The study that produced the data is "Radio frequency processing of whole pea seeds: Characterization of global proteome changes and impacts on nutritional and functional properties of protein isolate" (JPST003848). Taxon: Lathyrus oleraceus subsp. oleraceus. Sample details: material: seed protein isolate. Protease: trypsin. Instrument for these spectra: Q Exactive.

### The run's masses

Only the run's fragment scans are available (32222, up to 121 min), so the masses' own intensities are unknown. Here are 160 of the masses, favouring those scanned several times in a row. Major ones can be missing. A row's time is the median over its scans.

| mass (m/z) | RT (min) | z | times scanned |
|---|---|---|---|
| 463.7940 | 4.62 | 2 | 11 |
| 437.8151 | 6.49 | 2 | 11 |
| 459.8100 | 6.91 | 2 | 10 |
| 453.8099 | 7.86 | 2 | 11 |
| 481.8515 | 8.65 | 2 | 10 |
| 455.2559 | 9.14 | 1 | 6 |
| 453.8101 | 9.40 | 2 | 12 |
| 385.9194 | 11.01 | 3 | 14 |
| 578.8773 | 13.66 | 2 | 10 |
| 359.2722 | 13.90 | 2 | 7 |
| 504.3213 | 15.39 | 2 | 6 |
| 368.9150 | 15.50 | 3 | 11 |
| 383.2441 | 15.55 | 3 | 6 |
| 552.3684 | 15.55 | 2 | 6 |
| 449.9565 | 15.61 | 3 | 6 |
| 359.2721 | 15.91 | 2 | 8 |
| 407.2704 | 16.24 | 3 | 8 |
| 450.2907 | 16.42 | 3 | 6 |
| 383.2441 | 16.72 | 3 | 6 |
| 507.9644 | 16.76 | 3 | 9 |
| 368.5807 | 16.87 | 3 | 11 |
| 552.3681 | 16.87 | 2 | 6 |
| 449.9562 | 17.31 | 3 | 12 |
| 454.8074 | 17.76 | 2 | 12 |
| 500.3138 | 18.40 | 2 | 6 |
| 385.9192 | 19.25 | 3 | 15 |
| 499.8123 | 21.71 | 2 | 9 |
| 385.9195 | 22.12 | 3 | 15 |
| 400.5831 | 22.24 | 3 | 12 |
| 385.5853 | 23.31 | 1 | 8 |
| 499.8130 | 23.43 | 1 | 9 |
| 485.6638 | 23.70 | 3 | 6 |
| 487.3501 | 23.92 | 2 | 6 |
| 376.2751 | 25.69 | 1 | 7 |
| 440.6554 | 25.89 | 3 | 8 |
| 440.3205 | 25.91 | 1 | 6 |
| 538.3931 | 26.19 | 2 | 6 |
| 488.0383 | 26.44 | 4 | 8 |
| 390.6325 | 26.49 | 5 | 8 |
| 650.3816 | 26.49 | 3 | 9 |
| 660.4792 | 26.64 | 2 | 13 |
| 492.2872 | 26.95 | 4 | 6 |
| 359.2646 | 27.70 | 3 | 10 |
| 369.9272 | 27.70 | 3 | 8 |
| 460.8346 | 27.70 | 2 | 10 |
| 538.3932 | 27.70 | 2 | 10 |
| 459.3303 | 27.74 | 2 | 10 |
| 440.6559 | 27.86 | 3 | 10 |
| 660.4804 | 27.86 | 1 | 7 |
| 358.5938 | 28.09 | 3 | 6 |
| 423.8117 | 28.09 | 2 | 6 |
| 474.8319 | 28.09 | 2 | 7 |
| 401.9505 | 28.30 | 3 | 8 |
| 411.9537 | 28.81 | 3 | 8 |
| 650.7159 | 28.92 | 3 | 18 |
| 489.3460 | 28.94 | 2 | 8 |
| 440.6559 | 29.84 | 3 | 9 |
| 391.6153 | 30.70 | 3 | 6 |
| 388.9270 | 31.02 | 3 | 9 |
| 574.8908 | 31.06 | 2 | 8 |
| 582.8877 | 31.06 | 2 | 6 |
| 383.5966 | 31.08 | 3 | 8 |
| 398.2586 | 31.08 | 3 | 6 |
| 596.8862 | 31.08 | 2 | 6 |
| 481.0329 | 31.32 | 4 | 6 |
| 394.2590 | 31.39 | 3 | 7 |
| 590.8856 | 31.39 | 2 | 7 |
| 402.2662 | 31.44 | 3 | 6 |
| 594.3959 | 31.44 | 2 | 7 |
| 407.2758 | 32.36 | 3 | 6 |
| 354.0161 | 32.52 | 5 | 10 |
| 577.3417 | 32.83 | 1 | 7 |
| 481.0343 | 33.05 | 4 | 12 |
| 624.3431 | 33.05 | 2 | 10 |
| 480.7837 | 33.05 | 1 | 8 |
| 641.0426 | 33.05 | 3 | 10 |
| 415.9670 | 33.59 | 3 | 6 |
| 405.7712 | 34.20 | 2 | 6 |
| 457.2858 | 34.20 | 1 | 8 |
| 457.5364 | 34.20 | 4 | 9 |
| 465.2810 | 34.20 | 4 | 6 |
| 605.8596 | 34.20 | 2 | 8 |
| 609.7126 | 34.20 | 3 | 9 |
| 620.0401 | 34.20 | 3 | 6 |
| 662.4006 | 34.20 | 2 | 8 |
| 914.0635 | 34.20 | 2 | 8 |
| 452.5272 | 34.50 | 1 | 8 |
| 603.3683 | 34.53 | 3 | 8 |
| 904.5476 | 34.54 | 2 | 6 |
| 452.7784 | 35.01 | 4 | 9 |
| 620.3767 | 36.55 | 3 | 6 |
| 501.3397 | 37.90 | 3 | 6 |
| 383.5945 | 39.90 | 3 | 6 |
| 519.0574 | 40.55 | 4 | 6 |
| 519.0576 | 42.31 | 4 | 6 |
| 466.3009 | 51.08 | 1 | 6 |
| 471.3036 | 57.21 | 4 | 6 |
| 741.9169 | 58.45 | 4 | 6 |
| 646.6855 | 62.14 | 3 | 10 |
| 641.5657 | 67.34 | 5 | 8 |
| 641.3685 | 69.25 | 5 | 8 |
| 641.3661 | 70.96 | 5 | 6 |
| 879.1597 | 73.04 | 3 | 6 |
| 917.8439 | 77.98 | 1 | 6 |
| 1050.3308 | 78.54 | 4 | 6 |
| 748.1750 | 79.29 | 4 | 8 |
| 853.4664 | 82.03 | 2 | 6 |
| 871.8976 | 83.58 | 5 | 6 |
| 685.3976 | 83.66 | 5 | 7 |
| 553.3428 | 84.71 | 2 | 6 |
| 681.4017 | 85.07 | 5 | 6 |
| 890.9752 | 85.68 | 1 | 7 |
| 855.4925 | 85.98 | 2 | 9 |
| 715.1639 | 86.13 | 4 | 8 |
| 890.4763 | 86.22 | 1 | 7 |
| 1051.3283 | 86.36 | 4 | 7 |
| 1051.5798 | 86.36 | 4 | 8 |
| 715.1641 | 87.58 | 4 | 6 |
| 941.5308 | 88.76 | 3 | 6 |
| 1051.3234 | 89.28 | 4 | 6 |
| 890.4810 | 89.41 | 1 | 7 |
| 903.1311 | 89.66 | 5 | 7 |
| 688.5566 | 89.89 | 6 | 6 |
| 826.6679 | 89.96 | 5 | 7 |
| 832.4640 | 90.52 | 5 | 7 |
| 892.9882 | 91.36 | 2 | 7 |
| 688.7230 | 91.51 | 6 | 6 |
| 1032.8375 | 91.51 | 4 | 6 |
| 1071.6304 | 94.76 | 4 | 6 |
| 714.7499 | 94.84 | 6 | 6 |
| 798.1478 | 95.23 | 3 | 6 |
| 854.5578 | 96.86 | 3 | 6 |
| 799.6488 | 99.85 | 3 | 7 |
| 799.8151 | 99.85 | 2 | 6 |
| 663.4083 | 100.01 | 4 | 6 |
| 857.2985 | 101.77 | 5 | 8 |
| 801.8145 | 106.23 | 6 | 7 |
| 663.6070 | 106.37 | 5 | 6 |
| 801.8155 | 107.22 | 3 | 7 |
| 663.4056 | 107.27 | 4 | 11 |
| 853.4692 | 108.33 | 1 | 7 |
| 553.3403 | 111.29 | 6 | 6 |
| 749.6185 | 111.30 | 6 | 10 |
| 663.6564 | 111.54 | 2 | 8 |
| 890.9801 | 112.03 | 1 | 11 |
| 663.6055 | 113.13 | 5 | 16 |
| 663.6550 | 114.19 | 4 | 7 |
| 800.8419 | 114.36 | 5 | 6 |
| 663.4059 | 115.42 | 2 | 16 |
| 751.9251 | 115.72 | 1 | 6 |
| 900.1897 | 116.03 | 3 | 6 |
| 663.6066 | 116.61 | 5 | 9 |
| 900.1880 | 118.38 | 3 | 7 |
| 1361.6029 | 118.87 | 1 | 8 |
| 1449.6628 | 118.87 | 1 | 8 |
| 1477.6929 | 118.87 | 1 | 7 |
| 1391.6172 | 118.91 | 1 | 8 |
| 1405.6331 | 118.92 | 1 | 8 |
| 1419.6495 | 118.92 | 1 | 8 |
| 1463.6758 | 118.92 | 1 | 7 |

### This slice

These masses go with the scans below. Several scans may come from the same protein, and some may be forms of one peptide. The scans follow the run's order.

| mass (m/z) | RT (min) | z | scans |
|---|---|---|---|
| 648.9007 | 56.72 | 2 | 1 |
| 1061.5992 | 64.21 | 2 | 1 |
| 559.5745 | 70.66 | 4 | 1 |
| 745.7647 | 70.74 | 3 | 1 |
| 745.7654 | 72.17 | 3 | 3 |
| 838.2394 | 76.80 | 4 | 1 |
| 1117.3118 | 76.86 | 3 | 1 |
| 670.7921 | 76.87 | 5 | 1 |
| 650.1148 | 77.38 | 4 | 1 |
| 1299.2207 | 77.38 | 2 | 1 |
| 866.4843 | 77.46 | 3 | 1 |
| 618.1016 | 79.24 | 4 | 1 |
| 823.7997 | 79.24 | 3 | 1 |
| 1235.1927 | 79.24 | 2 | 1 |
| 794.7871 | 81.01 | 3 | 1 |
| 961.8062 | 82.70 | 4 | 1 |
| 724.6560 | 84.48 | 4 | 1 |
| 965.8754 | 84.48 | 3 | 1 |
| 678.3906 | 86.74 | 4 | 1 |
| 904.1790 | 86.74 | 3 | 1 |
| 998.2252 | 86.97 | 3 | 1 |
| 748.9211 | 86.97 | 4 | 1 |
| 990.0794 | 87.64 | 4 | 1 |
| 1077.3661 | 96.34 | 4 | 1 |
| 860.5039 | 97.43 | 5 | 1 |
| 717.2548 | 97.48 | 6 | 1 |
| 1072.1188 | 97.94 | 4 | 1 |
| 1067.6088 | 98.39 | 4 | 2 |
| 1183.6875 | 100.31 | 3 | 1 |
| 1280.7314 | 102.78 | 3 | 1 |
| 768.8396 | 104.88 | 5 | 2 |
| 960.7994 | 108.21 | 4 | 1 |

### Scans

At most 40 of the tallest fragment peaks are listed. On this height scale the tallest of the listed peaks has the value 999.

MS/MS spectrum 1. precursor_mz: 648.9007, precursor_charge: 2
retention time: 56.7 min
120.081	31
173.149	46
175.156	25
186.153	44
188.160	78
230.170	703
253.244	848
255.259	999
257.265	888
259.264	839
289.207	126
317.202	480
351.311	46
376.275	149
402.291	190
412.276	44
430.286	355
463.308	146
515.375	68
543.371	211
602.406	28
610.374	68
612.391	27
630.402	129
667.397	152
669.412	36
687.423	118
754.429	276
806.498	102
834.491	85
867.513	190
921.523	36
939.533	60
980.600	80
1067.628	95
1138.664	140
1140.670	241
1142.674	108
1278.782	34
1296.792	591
First choice: (+229.16)-SILSGFSK(+229.16) [low]; else (+229.16)-SLLSGFSK(+229.16) [low]
Protein: Vicilin 47k (vc-2, D3VNE2)
Peak assignments under the best match:
imm(F): 120.08
whole tag: 230.17
a1: 289.21
b1: 317.20
y1: 376.28
a2: 402.29
b2-H2O: 412.28
b2: 430.29
y2: 463.31
a3: 515.38
b3: 543.37
a4: 602.41
y3: 610.37
b4-H2O: 612.39
b4: 630.40
y4: 667.40
b5-H2O: 669.41
b5: 687.42
y5: 754.43
a6: 806.50
b6: 834.49
y6: 867.51
b7: 921.52
y7: 980.60
precursor: 1296.79

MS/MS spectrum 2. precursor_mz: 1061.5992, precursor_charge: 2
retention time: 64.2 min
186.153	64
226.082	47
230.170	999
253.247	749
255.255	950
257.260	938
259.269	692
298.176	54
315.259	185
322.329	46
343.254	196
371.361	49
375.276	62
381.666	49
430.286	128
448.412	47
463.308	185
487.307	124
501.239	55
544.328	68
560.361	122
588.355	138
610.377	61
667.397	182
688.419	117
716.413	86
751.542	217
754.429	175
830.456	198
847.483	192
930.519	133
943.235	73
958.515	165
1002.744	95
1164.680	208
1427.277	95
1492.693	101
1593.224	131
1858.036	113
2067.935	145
First choice: (+229.16)-LSGTQNQPSLLSGFSK(+229.16) [high]
Protein: Vicilin 47k (vc-2, D3VNE2)
Peak assignments:
whole tag: 230.17
int(PSL): 298.18
a1: 315.26
b1: 343.25
b2: 430.29
y2: 463.31
b3: 487.31
a4: 560.36
b4: 588.36
y3: 610.38
y4: 667.40
a5: 688.42
b5: 716.41
y5: 754.43
b6: 830.46
a7: 930.52
b7: 958.52
y9: 1164.68

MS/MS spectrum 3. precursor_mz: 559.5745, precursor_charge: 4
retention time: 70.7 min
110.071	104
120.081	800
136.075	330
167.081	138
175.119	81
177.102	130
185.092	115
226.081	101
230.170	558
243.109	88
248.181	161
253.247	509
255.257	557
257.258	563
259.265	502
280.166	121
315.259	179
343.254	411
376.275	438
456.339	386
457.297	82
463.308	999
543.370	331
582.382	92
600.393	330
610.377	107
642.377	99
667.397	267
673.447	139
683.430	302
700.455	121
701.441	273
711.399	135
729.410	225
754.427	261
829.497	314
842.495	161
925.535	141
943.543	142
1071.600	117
Against scan 2, the neutral mass is about 113.09 Da heavier. The peaks in common include that scan's b1, y2, y3, y4 and y5. Moved by the same mass: that scan's b2 to 543.37 (b3 here), b3 to 600.39 (b4 here), b4 to 701.44 (b5 here), b5 to 829.50 (b6 here), b6 to 943.54 (b7 here).
First choice: (+229.16)-LLSGTQNQPSLLSGFSK(+229.16) [high]
Protein: Vicilin 47k (vc-2, D3VNE2)
Peak assignments:
imm(F): 120.08
int(PS-H2O): 167.08
int(PS): 185.09
whole tag: 230.17
int(QN): 243.11
a1: 315.26
b1: 343.25
y1: 376.28
b2: 456.34
y2: 463.31
b3: 543.37
b4-H2O: 582.38
b4: 600.39
y3: 610.38
y4: 667.40
a5: 673.45
b5-H2O: 683.43
b5: 701.44
y5: 754.43
b6: 829.50
b7-H2O: 925.54
b7: 943.54
b8: 1071.60

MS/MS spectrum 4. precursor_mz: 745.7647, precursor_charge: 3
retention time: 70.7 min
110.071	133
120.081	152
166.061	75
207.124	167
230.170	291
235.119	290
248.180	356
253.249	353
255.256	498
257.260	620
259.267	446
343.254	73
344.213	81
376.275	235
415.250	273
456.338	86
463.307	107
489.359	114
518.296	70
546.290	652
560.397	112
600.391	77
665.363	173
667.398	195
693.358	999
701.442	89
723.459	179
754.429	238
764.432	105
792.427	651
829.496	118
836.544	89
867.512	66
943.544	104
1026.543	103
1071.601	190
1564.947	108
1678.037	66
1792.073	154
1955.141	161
Same neutral mass as scan 3, at another charge and at about the same time. Recurring here: that scan's b5, b6, b7, b8, y1, y2, y4 and y5.
First choice: (+229.16)-LLSGTQNQPSLLSGFSK(+229.16) [high]
Protein: Vicilin 47k (vc-2, D3VNE2)
Peak assignments:
imm(F): 120.08
whole tag: 230.17
b1: 343.25
y1: 376.28
b2: 456.34
y2: 463.31
b4: 600.39
y4: 667.40
b5: 701.44
y5: 754.43
b6: 829.50
y6: 867.51
b7: 943.54
b8: 1071.60

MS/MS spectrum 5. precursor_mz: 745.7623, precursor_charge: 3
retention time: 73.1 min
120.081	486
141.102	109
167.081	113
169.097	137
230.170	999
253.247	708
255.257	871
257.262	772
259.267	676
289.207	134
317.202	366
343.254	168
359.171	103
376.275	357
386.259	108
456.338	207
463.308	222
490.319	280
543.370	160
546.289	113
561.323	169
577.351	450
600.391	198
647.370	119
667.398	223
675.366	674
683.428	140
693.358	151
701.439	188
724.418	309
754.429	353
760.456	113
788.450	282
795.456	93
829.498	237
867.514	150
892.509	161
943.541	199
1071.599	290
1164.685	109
Same neutral mass as scan 3, in a different charge state, but 2 min later. Shared peaks include scan 3's b5, b6, b7, b8, y1, y2, y4 and y5.
First choice: (+229.16)-LLSGTQNQPSLLSGFSK(+229.16) [high]
Protein: Vicilin 47k (vc-2, D3VNE2)
Peak assignments:
imm(F): 120.08
whole tag: 230.17
b1: 343.25
y1: 376.28
b2: 456.34
y2: 463.31
b3: 543.37
b4: 600.39
y4: 667.40
b5-H2O: 683.43
b5: 701.44
y5: 754.43
b6: 829.50
y6: 867.51
b7: 943.54
b8: 1071.60
y9: 1164.69

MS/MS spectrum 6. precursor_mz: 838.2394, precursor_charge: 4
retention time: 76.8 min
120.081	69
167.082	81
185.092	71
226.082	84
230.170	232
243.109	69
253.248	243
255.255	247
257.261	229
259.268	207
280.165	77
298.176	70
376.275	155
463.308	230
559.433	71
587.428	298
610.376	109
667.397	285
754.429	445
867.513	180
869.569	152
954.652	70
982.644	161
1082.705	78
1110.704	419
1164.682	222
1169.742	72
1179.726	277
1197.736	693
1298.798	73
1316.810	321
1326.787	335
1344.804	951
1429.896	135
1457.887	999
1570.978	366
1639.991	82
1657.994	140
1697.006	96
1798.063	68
Against scan 4, the neutral mass is about 1114.66 Da heavier. The peaks in common include scan 4's y1, y2, y4, y5 and y6. Moved by the same mass: scan 4's b1 to 1457.89 (b9 here), b2 to 1570.98 (b10 here).
First choice: (+229.16)-K(+229.16)PGQLQSFLLSGTQNQPSLLSGFSK(+229.16) [high]
Protein: Vicilin 47k (vc-2, D3VNE2)
Peak assignments:
imm(F): 120.08
int(PS-H2O): 167.08
int(PS): 185.09
whole tag: 230.17
int(QN): 243.11
int(PSL-H2O): 280.17
int(PSL): 298.18
y1: 376.28
y2: 463.31
a1: 559.43
b1: 587.43
y3: 610.38
y4: 667.40
y5: 754.43
y6: 867.51
b4: 869.57
a5: 954.65
b5: 982.64
a6: 1082.71
b6: 1110.70
y9: 1164.68
a7: 1169.74
b7-H2O: 1179.73
b7: 1197.74
a8: 1316.81
b8-H2O: 1326.79
b8: 1344.80
a9: 1429.90
b9: 1457.89
b10: 1570.98
b11-H2O: 1639.99
b11: 1657.99
b12-H2O: 1697.01
b13-H2O: 1798.06

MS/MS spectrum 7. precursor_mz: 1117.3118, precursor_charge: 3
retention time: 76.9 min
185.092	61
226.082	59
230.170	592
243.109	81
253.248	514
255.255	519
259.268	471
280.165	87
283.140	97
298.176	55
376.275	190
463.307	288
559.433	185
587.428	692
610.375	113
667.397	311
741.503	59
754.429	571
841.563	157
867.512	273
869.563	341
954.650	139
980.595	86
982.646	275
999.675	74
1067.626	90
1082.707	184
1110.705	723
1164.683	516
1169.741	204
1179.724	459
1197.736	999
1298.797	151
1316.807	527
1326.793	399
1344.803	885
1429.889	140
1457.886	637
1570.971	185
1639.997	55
The same neutral mass as scan 6, at another charge and at about the same time. Recurring here: scan 6's b10, y1, y2, y3, y4, y5, y6 and y9.
First choice: (+229.16)-K(+229.16)PGQLQSFLLSGTQNQPSLLSGFSK(+229.16) [high]
Protein: Vicilin 47k (vc-2, D3VNE2)
Peak assignments:
int(PS): 185.09
whole tag: 230.17
int(QN): 243.11
int(PSL-H2O): 280.17
int(PGQ): 283.14
int(PSL): 298.18
y1: 376.28
y2: 463.31
a1: 559.43
b1: 587.43
y3: 610.38
y4: 667.40
b3: 741.50
y5: 754.43
a4: 841.56
y6: 867.51
b4: 869.56
a5: 954.65
y7: 980.60
b5: 982.65
y8: 1067.63
a6: 1082.71
b6: 1110.71
y9: 1164.68
a7: 1169.74
b7-H2O: 1179.72
b7: 1197.74
a8: 1316.81
b8-H2O: 1326.79
b8: 1344.80
a9: 1429.89
b9: 1457.89
b10: 1570.97
b11-H2O: 1640.00

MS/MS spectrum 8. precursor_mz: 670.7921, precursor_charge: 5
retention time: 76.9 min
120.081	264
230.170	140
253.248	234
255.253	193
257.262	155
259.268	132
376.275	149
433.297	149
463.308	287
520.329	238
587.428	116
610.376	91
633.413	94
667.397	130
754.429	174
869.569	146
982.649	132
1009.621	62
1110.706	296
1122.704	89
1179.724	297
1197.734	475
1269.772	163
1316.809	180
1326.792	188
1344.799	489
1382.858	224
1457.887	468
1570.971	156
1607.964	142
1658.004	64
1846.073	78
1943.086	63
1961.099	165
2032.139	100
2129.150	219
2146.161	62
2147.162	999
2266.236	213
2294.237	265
Same neutral mass as scan 6, at another charge and at about the same time. Recurring here: scan 6's b9, b10, b11, y1, y2, y3, y4 and y5.
First choice: (+229.16)-K(+229.16)PGQLQSFLLSGTQNQPSLLSGFSK(+229.16) [high]
Protein: Vicilin 47k (vc-2, D3VNE2)
Peak assignments:
imm(F): 120.08
whole tag: 230.17
y1: 376.28
y2: 463.31
b1: 587.43
y3: 610.38
y4: 667.40
y5: 754.43
b4: 869.57
b5: 982.65
b6: 1110.71
b7-H2O: 1179.72
b7: 1197.73
a8: 1316.81
b8-H2O: 1326.79
b8: 1344.80
b9: 1457.89
b10: 1570.97
b11: 1658.00

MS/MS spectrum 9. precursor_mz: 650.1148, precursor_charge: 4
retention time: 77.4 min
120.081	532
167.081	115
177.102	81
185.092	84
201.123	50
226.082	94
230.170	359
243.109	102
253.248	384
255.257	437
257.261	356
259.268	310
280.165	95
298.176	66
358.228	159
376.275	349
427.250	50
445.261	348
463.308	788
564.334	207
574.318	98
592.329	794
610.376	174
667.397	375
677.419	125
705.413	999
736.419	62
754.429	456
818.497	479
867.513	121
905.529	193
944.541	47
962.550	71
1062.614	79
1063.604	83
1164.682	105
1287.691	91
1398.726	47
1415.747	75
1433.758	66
Relative to scan 4, the neutral mass is about 362.16 Da heavier. The peaks in common include that scan's y1, y2, y4, y5 and y6. Shifted by that mass: scan 4's b1 to 705.41 (b4 here), b2 to 818.50 (b5 here), b4 to 962.55 (b7 here), b5 to 1063.60 (b8 here), b8 to 1433.76 (b11 here).
First choice: (+229.16)-QSFLLSGTQNQPSLLSGFSK(+229.16) [high]
Protein: Vicilin 47k (vc-2, D3VNE2)
Peak assignments:
imm(F): 120.08
int(PS-H2O): 167.08
int(PS): 185.09
int(LS): 201.12
whole tag: 230.17
int(QN): 243.11
int(PSL-H2O): 280.17
int(PSL): 298.18
b1: 358.23
y1: 376.28
b2-H2O: 427.25
b2: 445.26
y2: 463.31
a3: 564.33
b3-H2O: 574.32
b3: 592.33
y3: 610.38
y4: 667.40
a4: 677.42
b4: 705.41
y5-H2O: 736.42
y5: 754.43
b5: 818.50
y6: 867.51
b6: 905.53
b7-H2O: 944.54
b7: 962.55
b8: 1063.60
y9: 1164.68
b10-H2O: 1287.69
b11-H2O: 1415.75
b11: 1433.76

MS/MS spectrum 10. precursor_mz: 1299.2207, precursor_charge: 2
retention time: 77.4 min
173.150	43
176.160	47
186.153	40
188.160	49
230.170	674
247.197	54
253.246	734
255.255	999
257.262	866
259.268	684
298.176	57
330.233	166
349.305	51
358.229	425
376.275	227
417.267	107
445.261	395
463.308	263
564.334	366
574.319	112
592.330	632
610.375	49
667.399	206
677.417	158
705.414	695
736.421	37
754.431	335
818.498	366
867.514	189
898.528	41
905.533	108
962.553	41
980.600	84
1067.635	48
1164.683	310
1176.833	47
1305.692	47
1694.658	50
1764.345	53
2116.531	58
The same neutral mass as scan 9, in a different charge state and at about the same time. Recurring here: scan 9's b7, y1, y2, y3, y4, y5, y6 and y9.
First choice: (+229.16)-QSFLLSGTQNQPSLLSGFSK(+229.16) [high]
Protein: Vicilin 47k (vc-2, D3VNE2)
Peak assignments:
whole tag: 230.17
int(PSL): 298.18
a1: 330.23
b1: 358.23
y1: 376.28
a2: 417.27
b2: 445.26
y2: 463.31
a3: 564.33
b3-H2O: 574.32
b3: 592.33
y3: 610.38
y4: 667.40
a4: 677.42
b4: 705.41
y5-H2O: 736.42
y5: 754.43
b5: 818.50
y6: 867.51
b6: 905.53
b7: 962.55
y7: 980.60
y8: 1067.64
y9: 1164.68
b10: 1305.69

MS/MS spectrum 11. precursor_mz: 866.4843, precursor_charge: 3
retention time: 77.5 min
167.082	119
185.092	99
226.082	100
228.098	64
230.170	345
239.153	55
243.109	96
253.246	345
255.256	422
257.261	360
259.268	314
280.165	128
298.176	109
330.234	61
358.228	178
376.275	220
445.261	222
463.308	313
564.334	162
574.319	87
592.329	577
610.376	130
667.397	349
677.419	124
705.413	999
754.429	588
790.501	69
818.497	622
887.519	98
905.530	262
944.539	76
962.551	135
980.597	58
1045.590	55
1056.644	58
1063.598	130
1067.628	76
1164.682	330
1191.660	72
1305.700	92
Same neutral mass as scan 9, in a different charge state and at about the same time. Shared peaks include that scan's b7, b8, y1, y2, y3, y4, y5 and y9.
First choice: (+229.16)-QSFLLSGTQNQPSLLSGFSK(+229.16) [high]
Protein: Vicilin 47k (vc-2, D3VNE2)
Peak assignments:
int(PS-H2O): 167.08
int(PS): 185.09
whole tag: 230.17
int(QN): 243.11
int(PSL-H2O): 280.17
int(PSL): 298.18
a1: 330.23
b1: 358.23
y1: 376.28
b2: 445.26
y2: 463.31
a3: 564.33
b3-H2O: 574.32
b3: 592.33
y3: 610.38
y4: 667.40
a4: 677.42
b4: 705.41
y5: 754.43
a5: 790.50
b5: 818.50
b6-H2O: 887.52
b6: 905.53
b7-H2O: 944.54
b7: 962.55
y7: 980.60
b8-H2O: 1045.59
b8: 1063.60
y8: 1067.63
y9: 1164.68
b9: 1191.66
b10: 1305.70

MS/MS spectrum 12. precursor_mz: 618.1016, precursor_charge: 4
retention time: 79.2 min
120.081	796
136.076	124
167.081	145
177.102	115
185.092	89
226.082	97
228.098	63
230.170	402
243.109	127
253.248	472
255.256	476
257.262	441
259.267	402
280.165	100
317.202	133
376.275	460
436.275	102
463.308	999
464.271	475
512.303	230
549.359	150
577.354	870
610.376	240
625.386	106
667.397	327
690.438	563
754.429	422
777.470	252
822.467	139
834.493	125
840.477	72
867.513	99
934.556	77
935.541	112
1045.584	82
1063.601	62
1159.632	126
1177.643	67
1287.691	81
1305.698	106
Relative to scan 10, this peptide measures about 128.05 Da lighter. Shared peaks include that scan's y1, y2, y3, y4, y5 and y6. Shifted by that mass: that scan's b3 to 464.27 (b2 here), b4 to 577.35 (b3 here), b5 to 690.44 (b4 here), b6 to 777.47 (b5 here), b7 to 834.49 (b6 here).
First choice: (+229.16)-SFLLSGTQNQPSLLSGFSK(+229.16) [high]
Protein: Vicilin 47k (vc-2, D3VNE2)
Peak assignments:
imm(F): 120.08
int(PS-H2O): 167.08
int(PS): 185.09
whole tag: 230.17
int(QN): 243.11
b1: 317.20
y1: 376.28
a2: 436.28
y2: 463.31
b2: 464.27
a3: 549.36
b3: 577.35
y3: 610.38
y4: 667.40
b4: 690.44
y5: 754.43
b5: 777.47
b6: 834.49
y6: 867.51
b7: 935.54
b8-H2O: 1045.58
b8: 1063.60
b9-H2O: 1159.63
b9: 1177.64
b10-H2O: 1287.69
b10: 1305.70

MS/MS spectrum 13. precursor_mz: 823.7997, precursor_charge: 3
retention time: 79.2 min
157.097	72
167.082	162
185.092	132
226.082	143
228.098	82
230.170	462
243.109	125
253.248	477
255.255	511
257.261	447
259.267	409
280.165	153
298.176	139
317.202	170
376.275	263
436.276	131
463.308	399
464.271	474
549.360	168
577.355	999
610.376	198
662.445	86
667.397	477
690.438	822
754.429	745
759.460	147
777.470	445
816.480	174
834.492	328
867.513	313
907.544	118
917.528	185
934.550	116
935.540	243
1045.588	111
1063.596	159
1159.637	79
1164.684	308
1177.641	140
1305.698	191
Same neutral mass as scan 12, in a different charge state and at about the same time. Shared peaks include scan 12's b9, b10, y1, y2, y3, y4, y5 and y6.
First choice: (+229.16)-SFLLSGTQNQPSLLSGFSK(+229.16) [high]
Protein: Vicilin 47k (vc-2, D3VNE2)
Peak assignments:
int(PS-CO): 157.10
int(PS-H2O): 167.08
int(PS): 185.09
whole tag: 230.17
int(QN): 243.11
int(PSL-H2O): 280.17
int(PSL): 298.18
b1: 317.20
y1: 376.28
a2: 436.28
y2: 463.31
b2: 464.27
a3: 549.36
b3: 577.36
y3: 610.38
a4: 662.45
y4: 667.40
b4: 690.44
y5: 754.43
b5-H2O: 759.46
b5: 777.47
b6-H2O: 816.48
b6: 834.49
y6: 867.51
a7: 907.54
b7-H2O: 917.53
b7: 935.54
b8-H2O: 1045.59
b8: 1063.60
b9-H2O: 1159.64
y9: 1164.68
b9: 1177.64
b10: 1305.70

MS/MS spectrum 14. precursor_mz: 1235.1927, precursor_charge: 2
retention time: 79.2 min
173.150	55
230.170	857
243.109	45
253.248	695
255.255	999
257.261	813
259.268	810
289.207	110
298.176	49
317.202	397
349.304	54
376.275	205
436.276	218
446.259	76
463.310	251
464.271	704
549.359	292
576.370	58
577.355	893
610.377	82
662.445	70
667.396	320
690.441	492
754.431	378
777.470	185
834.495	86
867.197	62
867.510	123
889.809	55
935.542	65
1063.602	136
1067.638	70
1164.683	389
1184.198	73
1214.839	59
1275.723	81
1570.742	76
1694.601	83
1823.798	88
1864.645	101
Same neutral mass as scan 13, in a different charge state and at about the same time. Recurring here: scan 13's b8, y1, y2, y3, y4, y5, y6 and y9.
First choice: (+229.16)-SFLLSGTQNQPSLLSGFSK(+229.16) [high]
Protein: Vicilin 47k (vc-2, D3VNE2)
Peak assignments:
whole tag: 230.17
int(QN): 243.11
a1: 289.21
int(PSL): 298.18
b1: 317.20
y1: 376.28
a2: 436.28
b2-H2O: 446.26
y2: 463.31
b2: 464.27
a3: 549.36
b3: 577.36
y3: 610.38
a4: 662.45
y4: 667.40
b4: 690.44
y5: 754.43
b5: 777.47
b6: 834.50
y6: 867.51
b7: 935.54
b8: 1063.60
y8: 1067.64
y9: 1164.68
y10-NH3: 1275.72

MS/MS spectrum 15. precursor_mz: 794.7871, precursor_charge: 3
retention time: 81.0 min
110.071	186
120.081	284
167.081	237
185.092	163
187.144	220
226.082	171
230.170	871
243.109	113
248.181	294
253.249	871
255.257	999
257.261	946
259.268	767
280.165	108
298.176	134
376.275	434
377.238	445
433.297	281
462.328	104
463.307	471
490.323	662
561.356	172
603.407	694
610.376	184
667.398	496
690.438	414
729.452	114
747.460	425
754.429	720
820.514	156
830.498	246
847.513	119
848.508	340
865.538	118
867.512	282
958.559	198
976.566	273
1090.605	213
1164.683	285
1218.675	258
Against scan 14, this peptide measures about 87.03 Da lighter. Shared peaks include that scan's y1, y2, y3, y4, y5, y6 and y9. Moved by the same mass: that scan's b2 to 377.24 (b1 here), b3 to 490.32 (b2 here), b4 to 603.41 (b3 here), b5 to 690.44 (b4 here), b6 to 747.46 (b5 here).
First choice: (+229.16)-FLLSGTQNQPSLLSGFSK(+229.16) [high]
Protein: Vicilin 47k (vc-2, D3VNE2)
Peak assignments:
imm(F): 120.08
int(PS-H2O): 167.08
int(PS): 185.09
whole tag: 230.17
int(QN): 243.11
int(PSL-H2O): 280.17
int(PSL): 298.18
y1: 376.28
b1: 377.24
a2: 462.33
y2: 463.31
b2: 490.32
b3: 603.41
y3: 610.38
y4: 667.40
b4: 690.44
b5-H2O: 729.45
b5: 747.46
y5: 754.43
a6: 820.51
b6-H2O: 830.50
b6: 848.51
y6: 867.51
b7-H2O: 958.56
b7: 976.57
b8: 1090.61
y9: 1164.68
b9: 1218.68

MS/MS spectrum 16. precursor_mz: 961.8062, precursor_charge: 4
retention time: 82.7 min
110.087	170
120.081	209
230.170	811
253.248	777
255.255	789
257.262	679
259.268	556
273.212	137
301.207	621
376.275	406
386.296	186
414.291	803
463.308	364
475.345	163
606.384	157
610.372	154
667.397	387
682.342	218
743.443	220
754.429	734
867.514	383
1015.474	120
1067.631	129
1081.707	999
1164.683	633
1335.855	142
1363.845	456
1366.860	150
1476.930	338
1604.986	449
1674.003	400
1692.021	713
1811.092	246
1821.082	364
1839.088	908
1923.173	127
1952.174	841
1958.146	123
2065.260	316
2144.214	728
Compared with scan 6, this peptide measures about 494.27 Da heavier. Recurring here: scan 6's y1, y2, y3, y4, y5, y6 and y9. Shifted by that mass: scan 6's b1 to 1081.71 (b6 here), b4 to 1363.85 (b9 here), b5 to 1476.93 (b10 here), b6 to 1604.99 (b11 here), b7 to 1692.02 (b12 here).
First choice: (+229.16)-AIPVNK(+229.16)PGQLQSFLLSGTQNQPSLLSGFSK(+229.16) [high]
Protein: Vicilin 47k (vc-2, D3VNE2)
Peak assignments:
imm(F): 120.08
whole tag: 230.17
a1: 273.21
b1: 301.21
y1: 376.28
a2: 386.30
b2: 414.29
y2: 463.31
y3: 610.37
y4: 667.40
y5: 754.43
y6: 867.51
y8: 1067.63
b6: 1081.71
y9: 1164.68
a9: 1335.86
b9: 1363.85
b10: 1476.93
b11: 1604.99
b12-H2O: 1674.00
b12: 1692.02
a13: 1811.09
b13-H2O: 1821.08
b13: 1839.09
b14: 1952.17
b15: 2065.26

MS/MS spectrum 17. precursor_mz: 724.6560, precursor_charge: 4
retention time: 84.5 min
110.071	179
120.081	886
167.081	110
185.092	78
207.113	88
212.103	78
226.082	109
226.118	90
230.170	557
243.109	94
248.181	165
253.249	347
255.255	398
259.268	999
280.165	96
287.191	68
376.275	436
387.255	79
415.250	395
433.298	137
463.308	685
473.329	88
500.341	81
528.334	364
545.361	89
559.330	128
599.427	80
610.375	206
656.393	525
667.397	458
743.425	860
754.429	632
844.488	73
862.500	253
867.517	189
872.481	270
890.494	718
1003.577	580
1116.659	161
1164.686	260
Compared with scan 11, this peptide measures about 298.16 Da heavier. The peaks in common include that scan's y1, y2, y3, y4, y5 and y9. Shifted by that mass: scan 11's b1 to 656.39 (b4 here), b2 to 743.43 (b5 here), b3 to 890.49 (b6 here), b4 to 1003.58 (b7 here), b5 to 1116.66 (b8 here).
First choice: (+229.16)-GQLQSFLLSGTQNQPSLLSGFSK(+229.16) [high]
Protein: Vicilin 47k (vc-2, D3VNE2)
Peak assignments:
imm(F): 120.08
int(PS-H2O): 167.08
int(PS): 185.09
int(QP): 226.12
whole tag: 230.17
int(QN): 243.11
b1: 287.19
y1: 376.28
a2: 387.26
b2: 415.25
y2: 463.31
a3: 500.34
b3: 528.33
y3: 610.38
b4: 656.39
y4: 667.40
b5: 743.43
y5: 754.43
a6: 862.50
y6: 867.52
b6-H2O: 872.48
b6: 890.49
b7: 1003.58
b8: 1116.66
y9: 1164.69

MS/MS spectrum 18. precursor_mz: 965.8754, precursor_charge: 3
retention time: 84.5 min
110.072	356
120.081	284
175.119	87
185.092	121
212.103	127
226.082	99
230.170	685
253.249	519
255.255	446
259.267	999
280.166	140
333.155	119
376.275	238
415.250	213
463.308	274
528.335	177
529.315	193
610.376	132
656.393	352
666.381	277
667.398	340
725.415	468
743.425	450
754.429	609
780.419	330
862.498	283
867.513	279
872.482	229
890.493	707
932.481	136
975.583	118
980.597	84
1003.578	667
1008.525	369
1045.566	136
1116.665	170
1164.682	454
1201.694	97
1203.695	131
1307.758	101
The same neutral mass as scan 17, in a different charge state and at about the same time. Recurring here: scan 17's b8, y1, y2, y3, y4, y5, y6 and y9.
First choice: (+229.16)-GQLQSFLLSGTQNQPSLLSGFSK(+229.16) [high]
Protein: Vicilin 47k (vc-2, D3VNE2)
Peak assignments:
imm(F): 120.08
int(PS): 185.09
whole tag: 230.17
y1: 376.28
b2: 415.25
y2: 463.31
b3: 528.34
y3: 610.38
b4: 656.39
y4: 667.40
b5-H2O: 725.42
b5: 743.43
y5: 754.43
a6: 862.50
y6: 867.51
b6-H2O: 872.48
b6: 890.49
a7: 975.58
y7: 980.60
b7: 1003.58
b8: 1116.67
y9: 1164.68
b9: 1203.70

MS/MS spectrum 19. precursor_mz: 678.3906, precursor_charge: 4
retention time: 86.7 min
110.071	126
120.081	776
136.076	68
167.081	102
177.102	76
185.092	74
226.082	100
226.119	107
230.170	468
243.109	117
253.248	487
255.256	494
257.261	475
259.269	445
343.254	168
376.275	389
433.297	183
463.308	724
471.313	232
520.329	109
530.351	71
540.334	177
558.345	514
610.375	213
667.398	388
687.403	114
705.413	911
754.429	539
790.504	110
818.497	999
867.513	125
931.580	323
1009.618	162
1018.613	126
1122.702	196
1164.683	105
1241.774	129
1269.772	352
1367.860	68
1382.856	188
Compared with scan 11, this peptide measures about 113.10 Da heavier. Recurring here: scan 11's y1, y2, y3, y4, y5 and y9. Shifted by that mass: scan 11's b4 to 818.50 (b5 here), b5 to 931.58 (b6 here), b6 to 1018.61 (b7 here).
First choice: (+229.16)-LQSFLLSGTQNQPSLLSGFSK(+229.16) [fairly high]
Protein: Vicilin 47k (vc-2, D3VNE2)
Peak assignments:
imm(F): 120.08
int(PS-H2O): 167.08
int(PS): 185.09
int(QP): 226.12
whole tag: 230.17
int(QN): 243.11
b1: 343.25
y1: 376.28
y2: 463.31
b2: 471.31
a3: 530.35
b3-H2O: 540.33
b3: 558.35
y3: 610.38
y4: 667.40
b4-H2O: 687.40
b4: 705.41
y5: 754.43
a5: 790.50
b5: 818.50
y6: 867.51
b6: 931.58
b7: 1018.61
y9: 1164.68

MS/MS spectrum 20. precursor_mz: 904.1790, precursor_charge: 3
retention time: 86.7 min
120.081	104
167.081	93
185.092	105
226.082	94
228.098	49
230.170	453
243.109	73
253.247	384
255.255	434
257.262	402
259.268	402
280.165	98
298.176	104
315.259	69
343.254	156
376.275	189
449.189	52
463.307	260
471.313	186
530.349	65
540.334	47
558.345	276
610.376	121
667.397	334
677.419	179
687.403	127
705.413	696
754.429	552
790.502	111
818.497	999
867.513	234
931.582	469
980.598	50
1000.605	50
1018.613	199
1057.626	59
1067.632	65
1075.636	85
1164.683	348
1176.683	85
Same neutral mass as scan 19, in a different charge state and at about the same time. Shared peaks include scan 19's b7, y1, y2, y3, y4, y5, y6 and y9.
First choice: (+229.16)-LQSFLLSGTQNQPSLLSGFSK(+229.16) [high]
Protein: Vicilin 47k (vc-2, D3VNE2)
Peak assignments:
imm(F): 120.08
int(PS-H2O): 167.08
int(PS): 185.09
whole tag: 230.17
int(QN): 243.11
int(PSL-H2O): 280.17
int(PSL): 298.18
a1: 315.26
b1: 343.25
y1: 376.28
y2: 463.31
b2: 471.31
a3: 530.35
b3-H2O: 540.33
b3: 558.35
y3: 610.38
y4: 667.40
a4: 677.42
b4-H2O: 687.40
b4: 705.41
y5: 754.43
a5: 790.50
b5: 818.50
y6: 867.51
b6: 931.58
y7: 980.60
b7-H2O: 1000.61
b7: 1018.61
b8-H2O: 1057.63
y8: 1067.63
b8: 1075.64
y9: 1164.68
b9: 1176.68

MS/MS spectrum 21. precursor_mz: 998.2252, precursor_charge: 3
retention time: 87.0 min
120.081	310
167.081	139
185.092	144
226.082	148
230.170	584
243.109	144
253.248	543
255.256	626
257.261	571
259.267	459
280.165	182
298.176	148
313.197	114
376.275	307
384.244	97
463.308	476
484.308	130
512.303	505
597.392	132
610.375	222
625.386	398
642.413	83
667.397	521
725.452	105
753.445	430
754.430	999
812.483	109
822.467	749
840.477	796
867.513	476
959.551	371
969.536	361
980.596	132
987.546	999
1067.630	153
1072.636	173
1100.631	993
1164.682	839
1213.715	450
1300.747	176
Relative to scan 18, the neutral mass is about 97.05 Da heavier. Recurring here: scan 18's y1, y2, y3, y4, y5, y6, y7 and y9. Moved by the same mass: scan 18's b2 to 512.30 (b3 here), b3 to 625.39 (b4 here), b4 to 753.45 (b5 here), b5 to 840.48 (b6 here), b6 to 987.55 (b7 here).
First choice: (+229.16)-PGQLQSFLLSGTQNQPSLLSGFSK(+229.16) [high]
Protein: Vicilin 47k (vc-2, D3VNE2)
Peak assignments:
imm(F): 120.08
int(PS-H2O): 167.08
int(PS): 185.09
whole tag: 230.17
int(QN): 243.11
int(PSL-H2O): 280.17
int(PSL): 298.18
y1: 376.28
b2: 384.24
y2: 463.31
a3: 484.31
b3: 512.30
a4: 597.39
y3: 610.38
b4: 625.39
y4: 667.40
a5: 725.45
b5: 753.45
y5: 754.43
a6: 812.48
b6-H2O: 822.47
b6: 840.48
y6: 867.51
a7: 959.55
b7-H2O: 969.54
y7: 980.60
b7: 987.55
y8: 1067.63
a8: 1072.64
b8: 1100.63
y9: 1164.68
b9: 1213.72
b10: 1300.75

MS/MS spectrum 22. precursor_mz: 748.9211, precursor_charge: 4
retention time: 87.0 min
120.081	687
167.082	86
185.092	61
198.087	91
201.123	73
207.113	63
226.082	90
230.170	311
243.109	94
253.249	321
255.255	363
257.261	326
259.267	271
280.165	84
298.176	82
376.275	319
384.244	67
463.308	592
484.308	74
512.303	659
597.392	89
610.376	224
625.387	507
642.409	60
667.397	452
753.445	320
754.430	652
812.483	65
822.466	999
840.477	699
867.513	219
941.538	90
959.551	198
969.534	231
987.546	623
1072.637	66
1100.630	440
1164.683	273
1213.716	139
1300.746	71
Same neutral mass as scan 21, at another charge and at about the same time. The peaks in common include that scan's b10, y1, y2, y3, y4, y5, y6 and y9.
First choice: (+229.16)-PGQLQSFLLSGTQNQPSLLSGFSK(+229.16) [high]
Protein: Vicilin 47k (vc-2, D3VNE2)
Peak assignments:
imm(F): 120.08
int(PS-H2O): 167.08
int(PS): 185.09
int(LS): 201.12
whole tag: 230.17
int(QN): 243.11
int(PSL-H2O): 280.17
int(PSL): 298.18
y1: 376.28
b2: 384.24
y2: 463.31
a3: 484.31
b3: 512.30
a4: 597.39
y3: 610.38
b4: 625.39
y4: 667.40
b5: 753.45
y5: 754.43
a6: 812.48
b6-H2O: 822.47
b6: 840.48
y6: 867.51
a7: 959.55
b7-H2O: 969.53
b7: 987.55
a8: 1072.64
b8: 1100.63
y9: 1164.68
b9: 1213.72
b10: 1300.75

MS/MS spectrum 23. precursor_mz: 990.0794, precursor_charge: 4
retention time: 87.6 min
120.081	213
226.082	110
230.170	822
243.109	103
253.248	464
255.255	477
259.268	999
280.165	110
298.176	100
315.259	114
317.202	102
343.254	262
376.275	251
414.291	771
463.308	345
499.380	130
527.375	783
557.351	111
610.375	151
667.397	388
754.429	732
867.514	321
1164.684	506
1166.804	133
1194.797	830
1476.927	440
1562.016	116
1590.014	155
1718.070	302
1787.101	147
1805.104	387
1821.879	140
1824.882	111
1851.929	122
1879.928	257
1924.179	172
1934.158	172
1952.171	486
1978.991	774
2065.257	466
Against scan 16, the neutral mass is about 113.09 Da heavier. Recurring here: scan 16's y1, y2, y3, y4, y5, y6 and y9. Shifted by that mass: scan 16's b1 to 414.29 (b2 here), b2 to 527.38 (b3 here), b6 to 1194.80 (b7 here), b9 to 1476.93 (b10 here), b10 to 1590.01 (b11 here).
First choice: (+229.16)-LAIPVNK(+229.16)PGQLQSFLLSGTQNQPSLLSGFSK(+229.16) [high]
Protein: Vicilin 47k (vc-2, D3VNE2)
Peak assignments:
imm(F): 120.08
whole tag: 230.17
int(QN): 243.11
int(PSL-H2O): 280.17
int(PSL): 298.18
a1: 315.26
b1: 343.25
y1: 376.28
b2: 414.29
y2: 463.31
a3: 499.38
b3: 527.38
y3: 610.38
y4: 667.40
y5: 754.43
y6: 867.51
y9: 1164.68
a7: 1166.80
b7: 1194.80
b10: 1476.93
a11: 1562.02
b11: 1590.01
b12: 1718.07
b13-H2O: 1787.10
b13: 1805.10
a14: 1924.18
b14-H2O: 1934.16
b14: 1952.17
b15: 2065.26

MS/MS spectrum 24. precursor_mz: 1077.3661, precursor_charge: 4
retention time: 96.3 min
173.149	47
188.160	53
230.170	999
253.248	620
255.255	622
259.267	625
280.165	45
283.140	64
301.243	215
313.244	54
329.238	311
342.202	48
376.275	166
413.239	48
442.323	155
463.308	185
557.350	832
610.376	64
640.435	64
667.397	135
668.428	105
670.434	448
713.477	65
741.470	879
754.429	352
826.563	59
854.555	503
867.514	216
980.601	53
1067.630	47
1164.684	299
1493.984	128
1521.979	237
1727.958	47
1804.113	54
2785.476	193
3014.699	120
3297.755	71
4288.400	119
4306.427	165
First choice: unassigned

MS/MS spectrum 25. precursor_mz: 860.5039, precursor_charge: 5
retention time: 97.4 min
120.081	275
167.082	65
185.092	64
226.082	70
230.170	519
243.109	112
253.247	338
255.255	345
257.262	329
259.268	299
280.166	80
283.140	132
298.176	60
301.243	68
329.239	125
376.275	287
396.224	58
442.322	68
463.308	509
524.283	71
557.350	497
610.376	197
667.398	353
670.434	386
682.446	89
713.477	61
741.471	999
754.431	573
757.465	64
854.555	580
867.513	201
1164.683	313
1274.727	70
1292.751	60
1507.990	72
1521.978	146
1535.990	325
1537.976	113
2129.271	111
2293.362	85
First choice: no reliable match

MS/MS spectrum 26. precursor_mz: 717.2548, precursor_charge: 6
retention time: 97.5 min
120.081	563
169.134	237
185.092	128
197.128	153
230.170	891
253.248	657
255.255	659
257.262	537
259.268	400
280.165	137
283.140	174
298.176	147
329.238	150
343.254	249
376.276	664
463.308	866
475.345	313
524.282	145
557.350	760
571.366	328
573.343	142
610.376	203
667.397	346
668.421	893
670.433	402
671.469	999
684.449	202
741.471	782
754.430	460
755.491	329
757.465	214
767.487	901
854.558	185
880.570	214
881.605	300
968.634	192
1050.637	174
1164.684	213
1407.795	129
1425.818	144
First choice: no peptide assigned

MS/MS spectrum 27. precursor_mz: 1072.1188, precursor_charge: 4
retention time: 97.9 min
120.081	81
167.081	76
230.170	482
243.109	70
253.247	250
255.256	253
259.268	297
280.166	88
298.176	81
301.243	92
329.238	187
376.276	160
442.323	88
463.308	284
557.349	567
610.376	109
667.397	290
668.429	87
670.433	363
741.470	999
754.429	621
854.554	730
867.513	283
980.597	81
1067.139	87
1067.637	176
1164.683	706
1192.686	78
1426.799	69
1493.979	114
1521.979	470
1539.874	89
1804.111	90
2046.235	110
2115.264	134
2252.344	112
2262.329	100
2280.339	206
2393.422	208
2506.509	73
Relative to scan 23, the neutral mass is about 328.16 Da heavier. The peaks in common include scan 23's y1, y2, y3, y4, y5, y6 and y9. Shifted by that mass: that scan's b12 to 2046.24 (b15 here), b14 to 2280.34 (b17 here), b15 to 2393.42 (b18 here).
First choice: (+229.16)-VLDLAIPVNK(+229.16)PGQLQ(+0.98)SFLLSGTQNQPSLLSGFSK(+229.16) [fairly high]; else (+229.16)-VLDLAIPVNK(+229.16)PGQ(+0.98)LQSFLLSGTQNQPSLLSGFSK(+229.16) [very low]
Protein: Vicilin 47k (vc-2, D3VNE2)
Peak assignments under the best match:
imm(F): 120.08
whole tag: 230.17
int(QN): 243.11
int(PSL-H2O): 280.17
int(PSL): 298.18
a1: 301.24
b1: 329.24
y1: 376.28
b2: 442.32
y2: 463.31
b3: 557.35
y3: 610.38
y4: 667.40
int(PVNK(+229.16)): 668.43
b4: 670.43
b5: 741.47
y5: 754.43
b6: 854.55
y6: 867.51
y7: 980.60
b16^2: 1067.14
y8: 1067.64
y9: 1164.68
a10: 1493.98
b10: 1521.98
b13: 1804.11
b15: 2046.24
b16-H2O: 2115.26
a17: 2252.34
b17-H2O: 2262.33
b17: 2280.34
b18: 2393.42
b19: 2506.51

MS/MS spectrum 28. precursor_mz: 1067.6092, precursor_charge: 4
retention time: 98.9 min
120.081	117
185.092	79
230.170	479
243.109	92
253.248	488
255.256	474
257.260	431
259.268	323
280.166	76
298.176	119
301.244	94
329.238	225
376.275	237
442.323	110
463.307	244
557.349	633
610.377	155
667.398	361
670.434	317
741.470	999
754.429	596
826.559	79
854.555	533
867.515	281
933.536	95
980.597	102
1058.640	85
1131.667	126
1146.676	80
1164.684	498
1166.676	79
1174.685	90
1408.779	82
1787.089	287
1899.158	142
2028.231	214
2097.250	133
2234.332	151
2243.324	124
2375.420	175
First choice: (+229.16)-VLDLAIPVN(-17.03)K(+229.16)PGQLQSFLLSGTQNQPSLLSGFSK(+229.16) [low]; else (+229.16)-VLDLAIPVNK(+229.16)PGQ(-17.03)LQSFLLSGTQNQPSLLSGFSK(+229.16) [very low]
Protein: Vicilin 47k (vc-2, D3VNE2), if the peptide is right
Peak assignments under the best match:
imm(F): 120.08
int(PS): 185.09
whole tag: 230.17
int(QN): 243.11
int(PSL-H2O): 280.17
int(PSL): 298.18
a1: 301.24
b1: 329.24
y1: 376.28
b2: 442.32
y2: 463.31
b3: 557.35
y3: 610.38
y4: 667.40
b4: 670.43
b5: 741.47
y5: 754.43
a6: 826.56
b6: 854.56
y6: 867.52
y7: 980.60
b17^2: 1131.67
y9-H2O: 1146.68
y9: 1164.68
b13: 1787.09
b15: 2028.23
b16-H2O: 2097.25
b18: 2375.42

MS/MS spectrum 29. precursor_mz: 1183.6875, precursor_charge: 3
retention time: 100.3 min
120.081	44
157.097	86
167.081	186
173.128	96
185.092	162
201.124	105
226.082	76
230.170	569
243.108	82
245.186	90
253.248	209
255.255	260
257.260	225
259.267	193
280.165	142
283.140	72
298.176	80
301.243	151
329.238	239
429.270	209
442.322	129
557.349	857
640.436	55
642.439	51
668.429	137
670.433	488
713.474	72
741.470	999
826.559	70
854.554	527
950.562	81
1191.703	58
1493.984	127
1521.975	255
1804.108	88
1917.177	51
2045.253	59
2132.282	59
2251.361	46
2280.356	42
Compared with scan 27, this peptide measures about 736.41 Da lighter. The peaks in common include that scan's b1, b2, b3, b4, b5, b6, b10 and b13.
First choice: (+229.16)-VLDLAIPVNK(+229.16)PGQLQSFLLSGTQNQPSLL [fairly high]
Protein: Vicilin 47k (vc-2, D3VNE2)
Peak assignments:
imm(F): 120.08
int(PS-CO): 157.10
int(PS-H2O): 167.08
int(LS-CO): 173.13
int(PS): 185.09
int(LS): 201.12
whole tag: 230.17
int(QN): 243.11
y2: 245.19
int(PSL-H2O): 280.17
int(PGQ): 283.14
int(PSL): 298.18
a1: 301.24
b1: 329.24
y4: 429.27
b2: 442.32
b3: 557.35
a4: 642.44
int(PVNK(+229.16)): 668.43
b4: 670.43
a5: 713.47
b5: 741.47
a6: 826.56
b6: 854.55
a10: 1493.98
b10: 1521.98
b13: 1804.11
b14: 1917.18
b15: 2045.25
b16: 2132.28

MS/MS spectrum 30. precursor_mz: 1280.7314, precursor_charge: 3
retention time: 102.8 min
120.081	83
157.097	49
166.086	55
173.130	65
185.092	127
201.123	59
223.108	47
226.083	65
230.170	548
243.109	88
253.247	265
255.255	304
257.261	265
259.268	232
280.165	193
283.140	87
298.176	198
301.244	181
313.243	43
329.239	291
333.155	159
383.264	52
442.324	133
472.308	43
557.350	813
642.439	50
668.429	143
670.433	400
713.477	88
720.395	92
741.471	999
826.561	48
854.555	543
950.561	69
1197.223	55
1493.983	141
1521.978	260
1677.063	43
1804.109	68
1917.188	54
Against scan 29, the neutral mass is about 291.13 Da heavier. The peaks in common include scan 29's b2, b3, b4, b5, b6, b10, b13 and b14. Shifted by that mass: scan 29's y4 to 720.40 (y7 here).
First choice: (+229.16)-VLDLAIPVNK(+229.16)PGQLQSFLLSGTQNQPSLLSGF [fairly high]
Protein: Vicilin 47k (vc-2, D3VNE2)
Peak assignments:
imm(F): 120.08
int(PS-CO): 157.10
y1: 166.09
int(LS-CO): 173.13
int(PS): 185.09
int(LS): 201.12
y2: 223.11
whole tag: 230.17
int(QN): 243.11
int(PSL-H2O): 280.17
int(PGQ): 283.14
int(PSL): 298.18
a1: 301.24
b1: 329.24
b2: 442.32
int(NK(+229.16)): 472.31
b3: 557.35
a4: 642.44
int(PVNK(+229.16)): 668.43
b4: 670.43
a5: 713.48
y7: 720.40
b5: 741.47
a6: 826.56
b6: 854.56
a10: 1493.98
b10: 1521.98
b13: 1804.11
b14: 1917.19

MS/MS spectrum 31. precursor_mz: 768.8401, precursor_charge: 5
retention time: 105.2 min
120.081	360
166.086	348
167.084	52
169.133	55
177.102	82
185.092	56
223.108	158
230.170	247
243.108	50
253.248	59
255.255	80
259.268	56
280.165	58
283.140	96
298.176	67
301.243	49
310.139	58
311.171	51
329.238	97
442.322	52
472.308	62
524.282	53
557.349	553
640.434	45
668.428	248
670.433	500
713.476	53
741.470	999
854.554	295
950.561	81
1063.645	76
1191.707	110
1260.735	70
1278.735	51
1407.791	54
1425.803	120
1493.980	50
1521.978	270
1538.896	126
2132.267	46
The same neutral mass as scan 30, at another charge, but 2 min later. Shared peaks include that scan's b2, b3, b4, b5, b6, b10, y1 and y2.
First choice: (+229.16)-VLDLAIPVNK(+229.16)PGQLQSFLLSGTQNQPSLLSGF [fairly high]
Protein: Vicilin 47k (vc-2, D3VNE2)
Peak assignments:
imm(F): 120.08
y1: 166.09
int(PS): 185.09
y2: 223.11
whole tag: 230.17
int(QN): 243.11
int(PSL-H2O): 280.17
int(PGQ): 283.14
int(PSL): 298.18
a1: 301.24
y3: 310.14
int(PVN): 311.17
b1: 329.24
b2: 442.32
int(NK(+229.16)): 472.31
int(PGQLQ): 524.28
b3: 557.35
int(PVNK(+229.16)): 668.43
b4: 670.43
a5: 713.48
b5: 741.47
b6: 854.55
a10: 1493.98
b10: 1521.98
b16: 2132.27

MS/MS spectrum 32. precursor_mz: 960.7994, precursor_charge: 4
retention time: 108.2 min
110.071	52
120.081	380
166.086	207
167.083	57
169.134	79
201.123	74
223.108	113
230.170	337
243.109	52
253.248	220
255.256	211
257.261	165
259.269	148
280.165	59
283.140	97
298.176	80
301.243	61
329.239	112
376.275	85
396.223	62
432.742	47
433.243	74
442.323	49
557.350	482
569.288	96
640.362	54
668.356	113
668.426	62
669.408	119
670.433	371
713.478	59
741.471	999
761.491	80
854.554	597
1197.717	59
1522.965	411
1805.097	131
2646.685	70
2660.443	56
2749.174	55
Same neutral mass as scan 30, at another charge, but 5 min later. Recurring here: scan 30's b1, b2, b3, b4, b5, b6, y1 and y2.
First choice: (+229.16)-VLDLAIPVNK(+229.16)PGQLQSFLLSGTQNQPSLLSGF [fairly high]
Protein: Vicilin 47k (vc-2, D3VNE2)
Peak assignments:
imm(F): 120.08
y1: 166.09
int(LS): 201.12
y2: 223.11
whole tag: 230.17
int(QN): 243.11
int(PSL-H2O): 280.17
int(PGQ): 283.14
int(PSL): 298.18
a1: 301.24
b1: 329.24
int(PGQL): 396.22
b2: 442.32
b3: 557.35
int(PVNK(+229.16)): 668.43
b4: 670.43
a5: 713.48
b5: 741.47
b10^2: 761.49
b6: 854.55

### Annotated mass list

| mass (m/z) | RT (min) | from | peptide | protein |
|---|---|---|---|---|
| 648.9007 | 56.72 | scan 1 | (+229.16)-SILSGFSK(+229.16) (I or L uncertain) | vc-2 |
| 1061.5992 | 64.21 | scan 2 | (+229.16)-LSGTQNQPSLLSGFSK(+229.16) | vc-2 |
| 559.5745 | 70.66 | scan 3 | (+229.16)-LLSGTQNQPSLLSGFSK(+229.16) | vc-2 |
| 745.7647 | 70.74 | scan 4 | (+229.16)-LLSGTQNQPSLLSGFSK(+229.16) | vc-2 |
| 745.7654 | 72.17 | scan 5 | (+229.16)-LLSGTQNQPSLLSGFSK(+229.16) | vc-2 |
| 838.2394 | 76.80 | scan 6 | (+229.16)-K(+229.16)PGQLQSFLLSGTQNQPSLLSGFSK(+229.16) | vc-2 |
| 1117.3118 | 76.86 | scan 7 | (+229.16)-K(+229.16)PGQLQSFLLSGTQNQPSLLSGFSK(+229.16) | vc-2 |
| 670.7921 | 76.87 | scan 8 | (+229.16)-K(+229.16)PGQLQSFLLSGTQNQPSLLSGFSK(+229.16) | vc-2 |
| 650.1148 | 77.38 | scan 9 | (+229.16)-QSFLLSGTQNQPSLLSGFSK(+229.16) | vc-2 |
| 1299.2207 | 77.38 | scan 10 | (+229.16)-QSFLLSGTQNQPSLLSGFSK(+229.16) | vc-2 |
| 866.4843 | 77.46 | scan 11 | (+229.16)-QSFLLSGTQNQPSLLSGFSK(+229.16) | vc-2 |
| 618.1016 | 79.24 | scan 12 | (+229.16)-SFLLSGTQNQPSLLSGFSK(+229.16) | vc-2 |
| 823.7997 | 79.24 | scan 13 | (+229.16)-SFLLSGTQNQPSLLSGFSK(+229.16) | vc-2 |
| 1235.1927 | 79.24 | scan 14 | (+229.16)-SFLLSGTQNQPSLLSGFSK(+229.16) | vc-2 |
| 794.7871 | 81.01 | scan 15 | (+229.16)-FLLSGTQNQPSLLSGFSK(+229.16) | vc-2 |
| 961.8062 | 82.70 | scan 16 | (+229.16)-AIPVNK(+229.16)PGQLQSFLLSGTQNQPSLLSGFSK(+229.16) | vc-2 |
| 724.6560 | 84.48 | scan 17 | (+229.16)-GQLQSFLLSGTQNQPSLLSGFSK(+229.16) | vc-2 |
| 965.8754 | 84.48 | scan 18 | (+229.16)-GQLQSFLLSGTQNQPSLLSGFSK(+229.16) | vc-2 |
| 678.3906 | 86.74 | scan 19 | (+229.16)-LQSFLLSGTQNQPSLLSGFSK(+229.16) | vc-2 |
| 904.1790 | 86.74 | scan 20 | (+229.16)-LQSFLLSGTQNQPSLLSGFSK(+229.16) | vc-2 |
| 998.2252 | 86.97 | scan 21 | (+229.16)-PGQLQSFLLSGTQNQPSLLSGFSK(+229.16) | vc-2 |
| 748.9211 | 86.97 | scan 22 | (+229.16)-PGQLQSFLLSGTQNQPSLLSGFSK(+229.16) | vc-2 |
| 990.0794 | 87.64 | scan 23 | (+229.16)-LAIPVNK(+229.16)PGQLQSFLLSGTQNQPSLLSGFSK(+229.16) | vc-2 |
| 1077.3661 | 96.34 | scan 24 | unknown | - |
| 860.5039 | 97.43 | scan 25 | unknown | - |
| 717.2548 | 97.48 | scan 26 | unknown | - |
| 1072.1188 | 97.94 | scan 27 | (+229.16)-VLDLAIPVNK(+229.16)PGQLQ(+0.98)SFLLSGTQNQPSLLSGFSK(+229.16) (site uncertain) | vc-2 |
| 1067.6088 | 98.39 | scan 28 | (+229.16)-VLDLAIPVN(-17.03)K(+229.16)PGQLQSFLLSGTQNQPSLLSGFSK(+229.16) (only a guess) | vc-2, if the peptide is right |
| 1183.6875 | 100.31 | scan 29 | (+229.16)-VLDLAIPVNK(+229.16)PGQLQSFLLSGTQNQPSLL | vc-2 |
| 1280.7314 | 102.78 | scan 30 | (+229.16)-VLDLAIPVNK(+229.16)PGQLQSFLLSGTQNQPSLLSGF | vc-2 |
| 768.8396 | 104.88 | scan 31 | (+229.16)-VLDLAIPVNK(+229.16)PGQLQSFLLSGTQNQPSLLSGF | vc-2 |
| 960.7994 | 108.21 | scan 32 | (+229.16)-VLDLAIPVNK(+229.16)PGQLQSFLLSGTQNQPSLLSGF | vc-2 |

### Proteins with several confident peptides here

- Scans 1, 2, 3, 4, 5, 6, 7, 8, 9, 10, 11, 12, 13, 14, 15, 16, 17, 18, 19, 20, 21, 22, 23, 27, 29, 30, 31 and 32: 15 peptides of Vicilin 47k (vc-2, D3VNE2). These scans cover residues 142-175 of its 438 residues. Scan 28 may belong here too.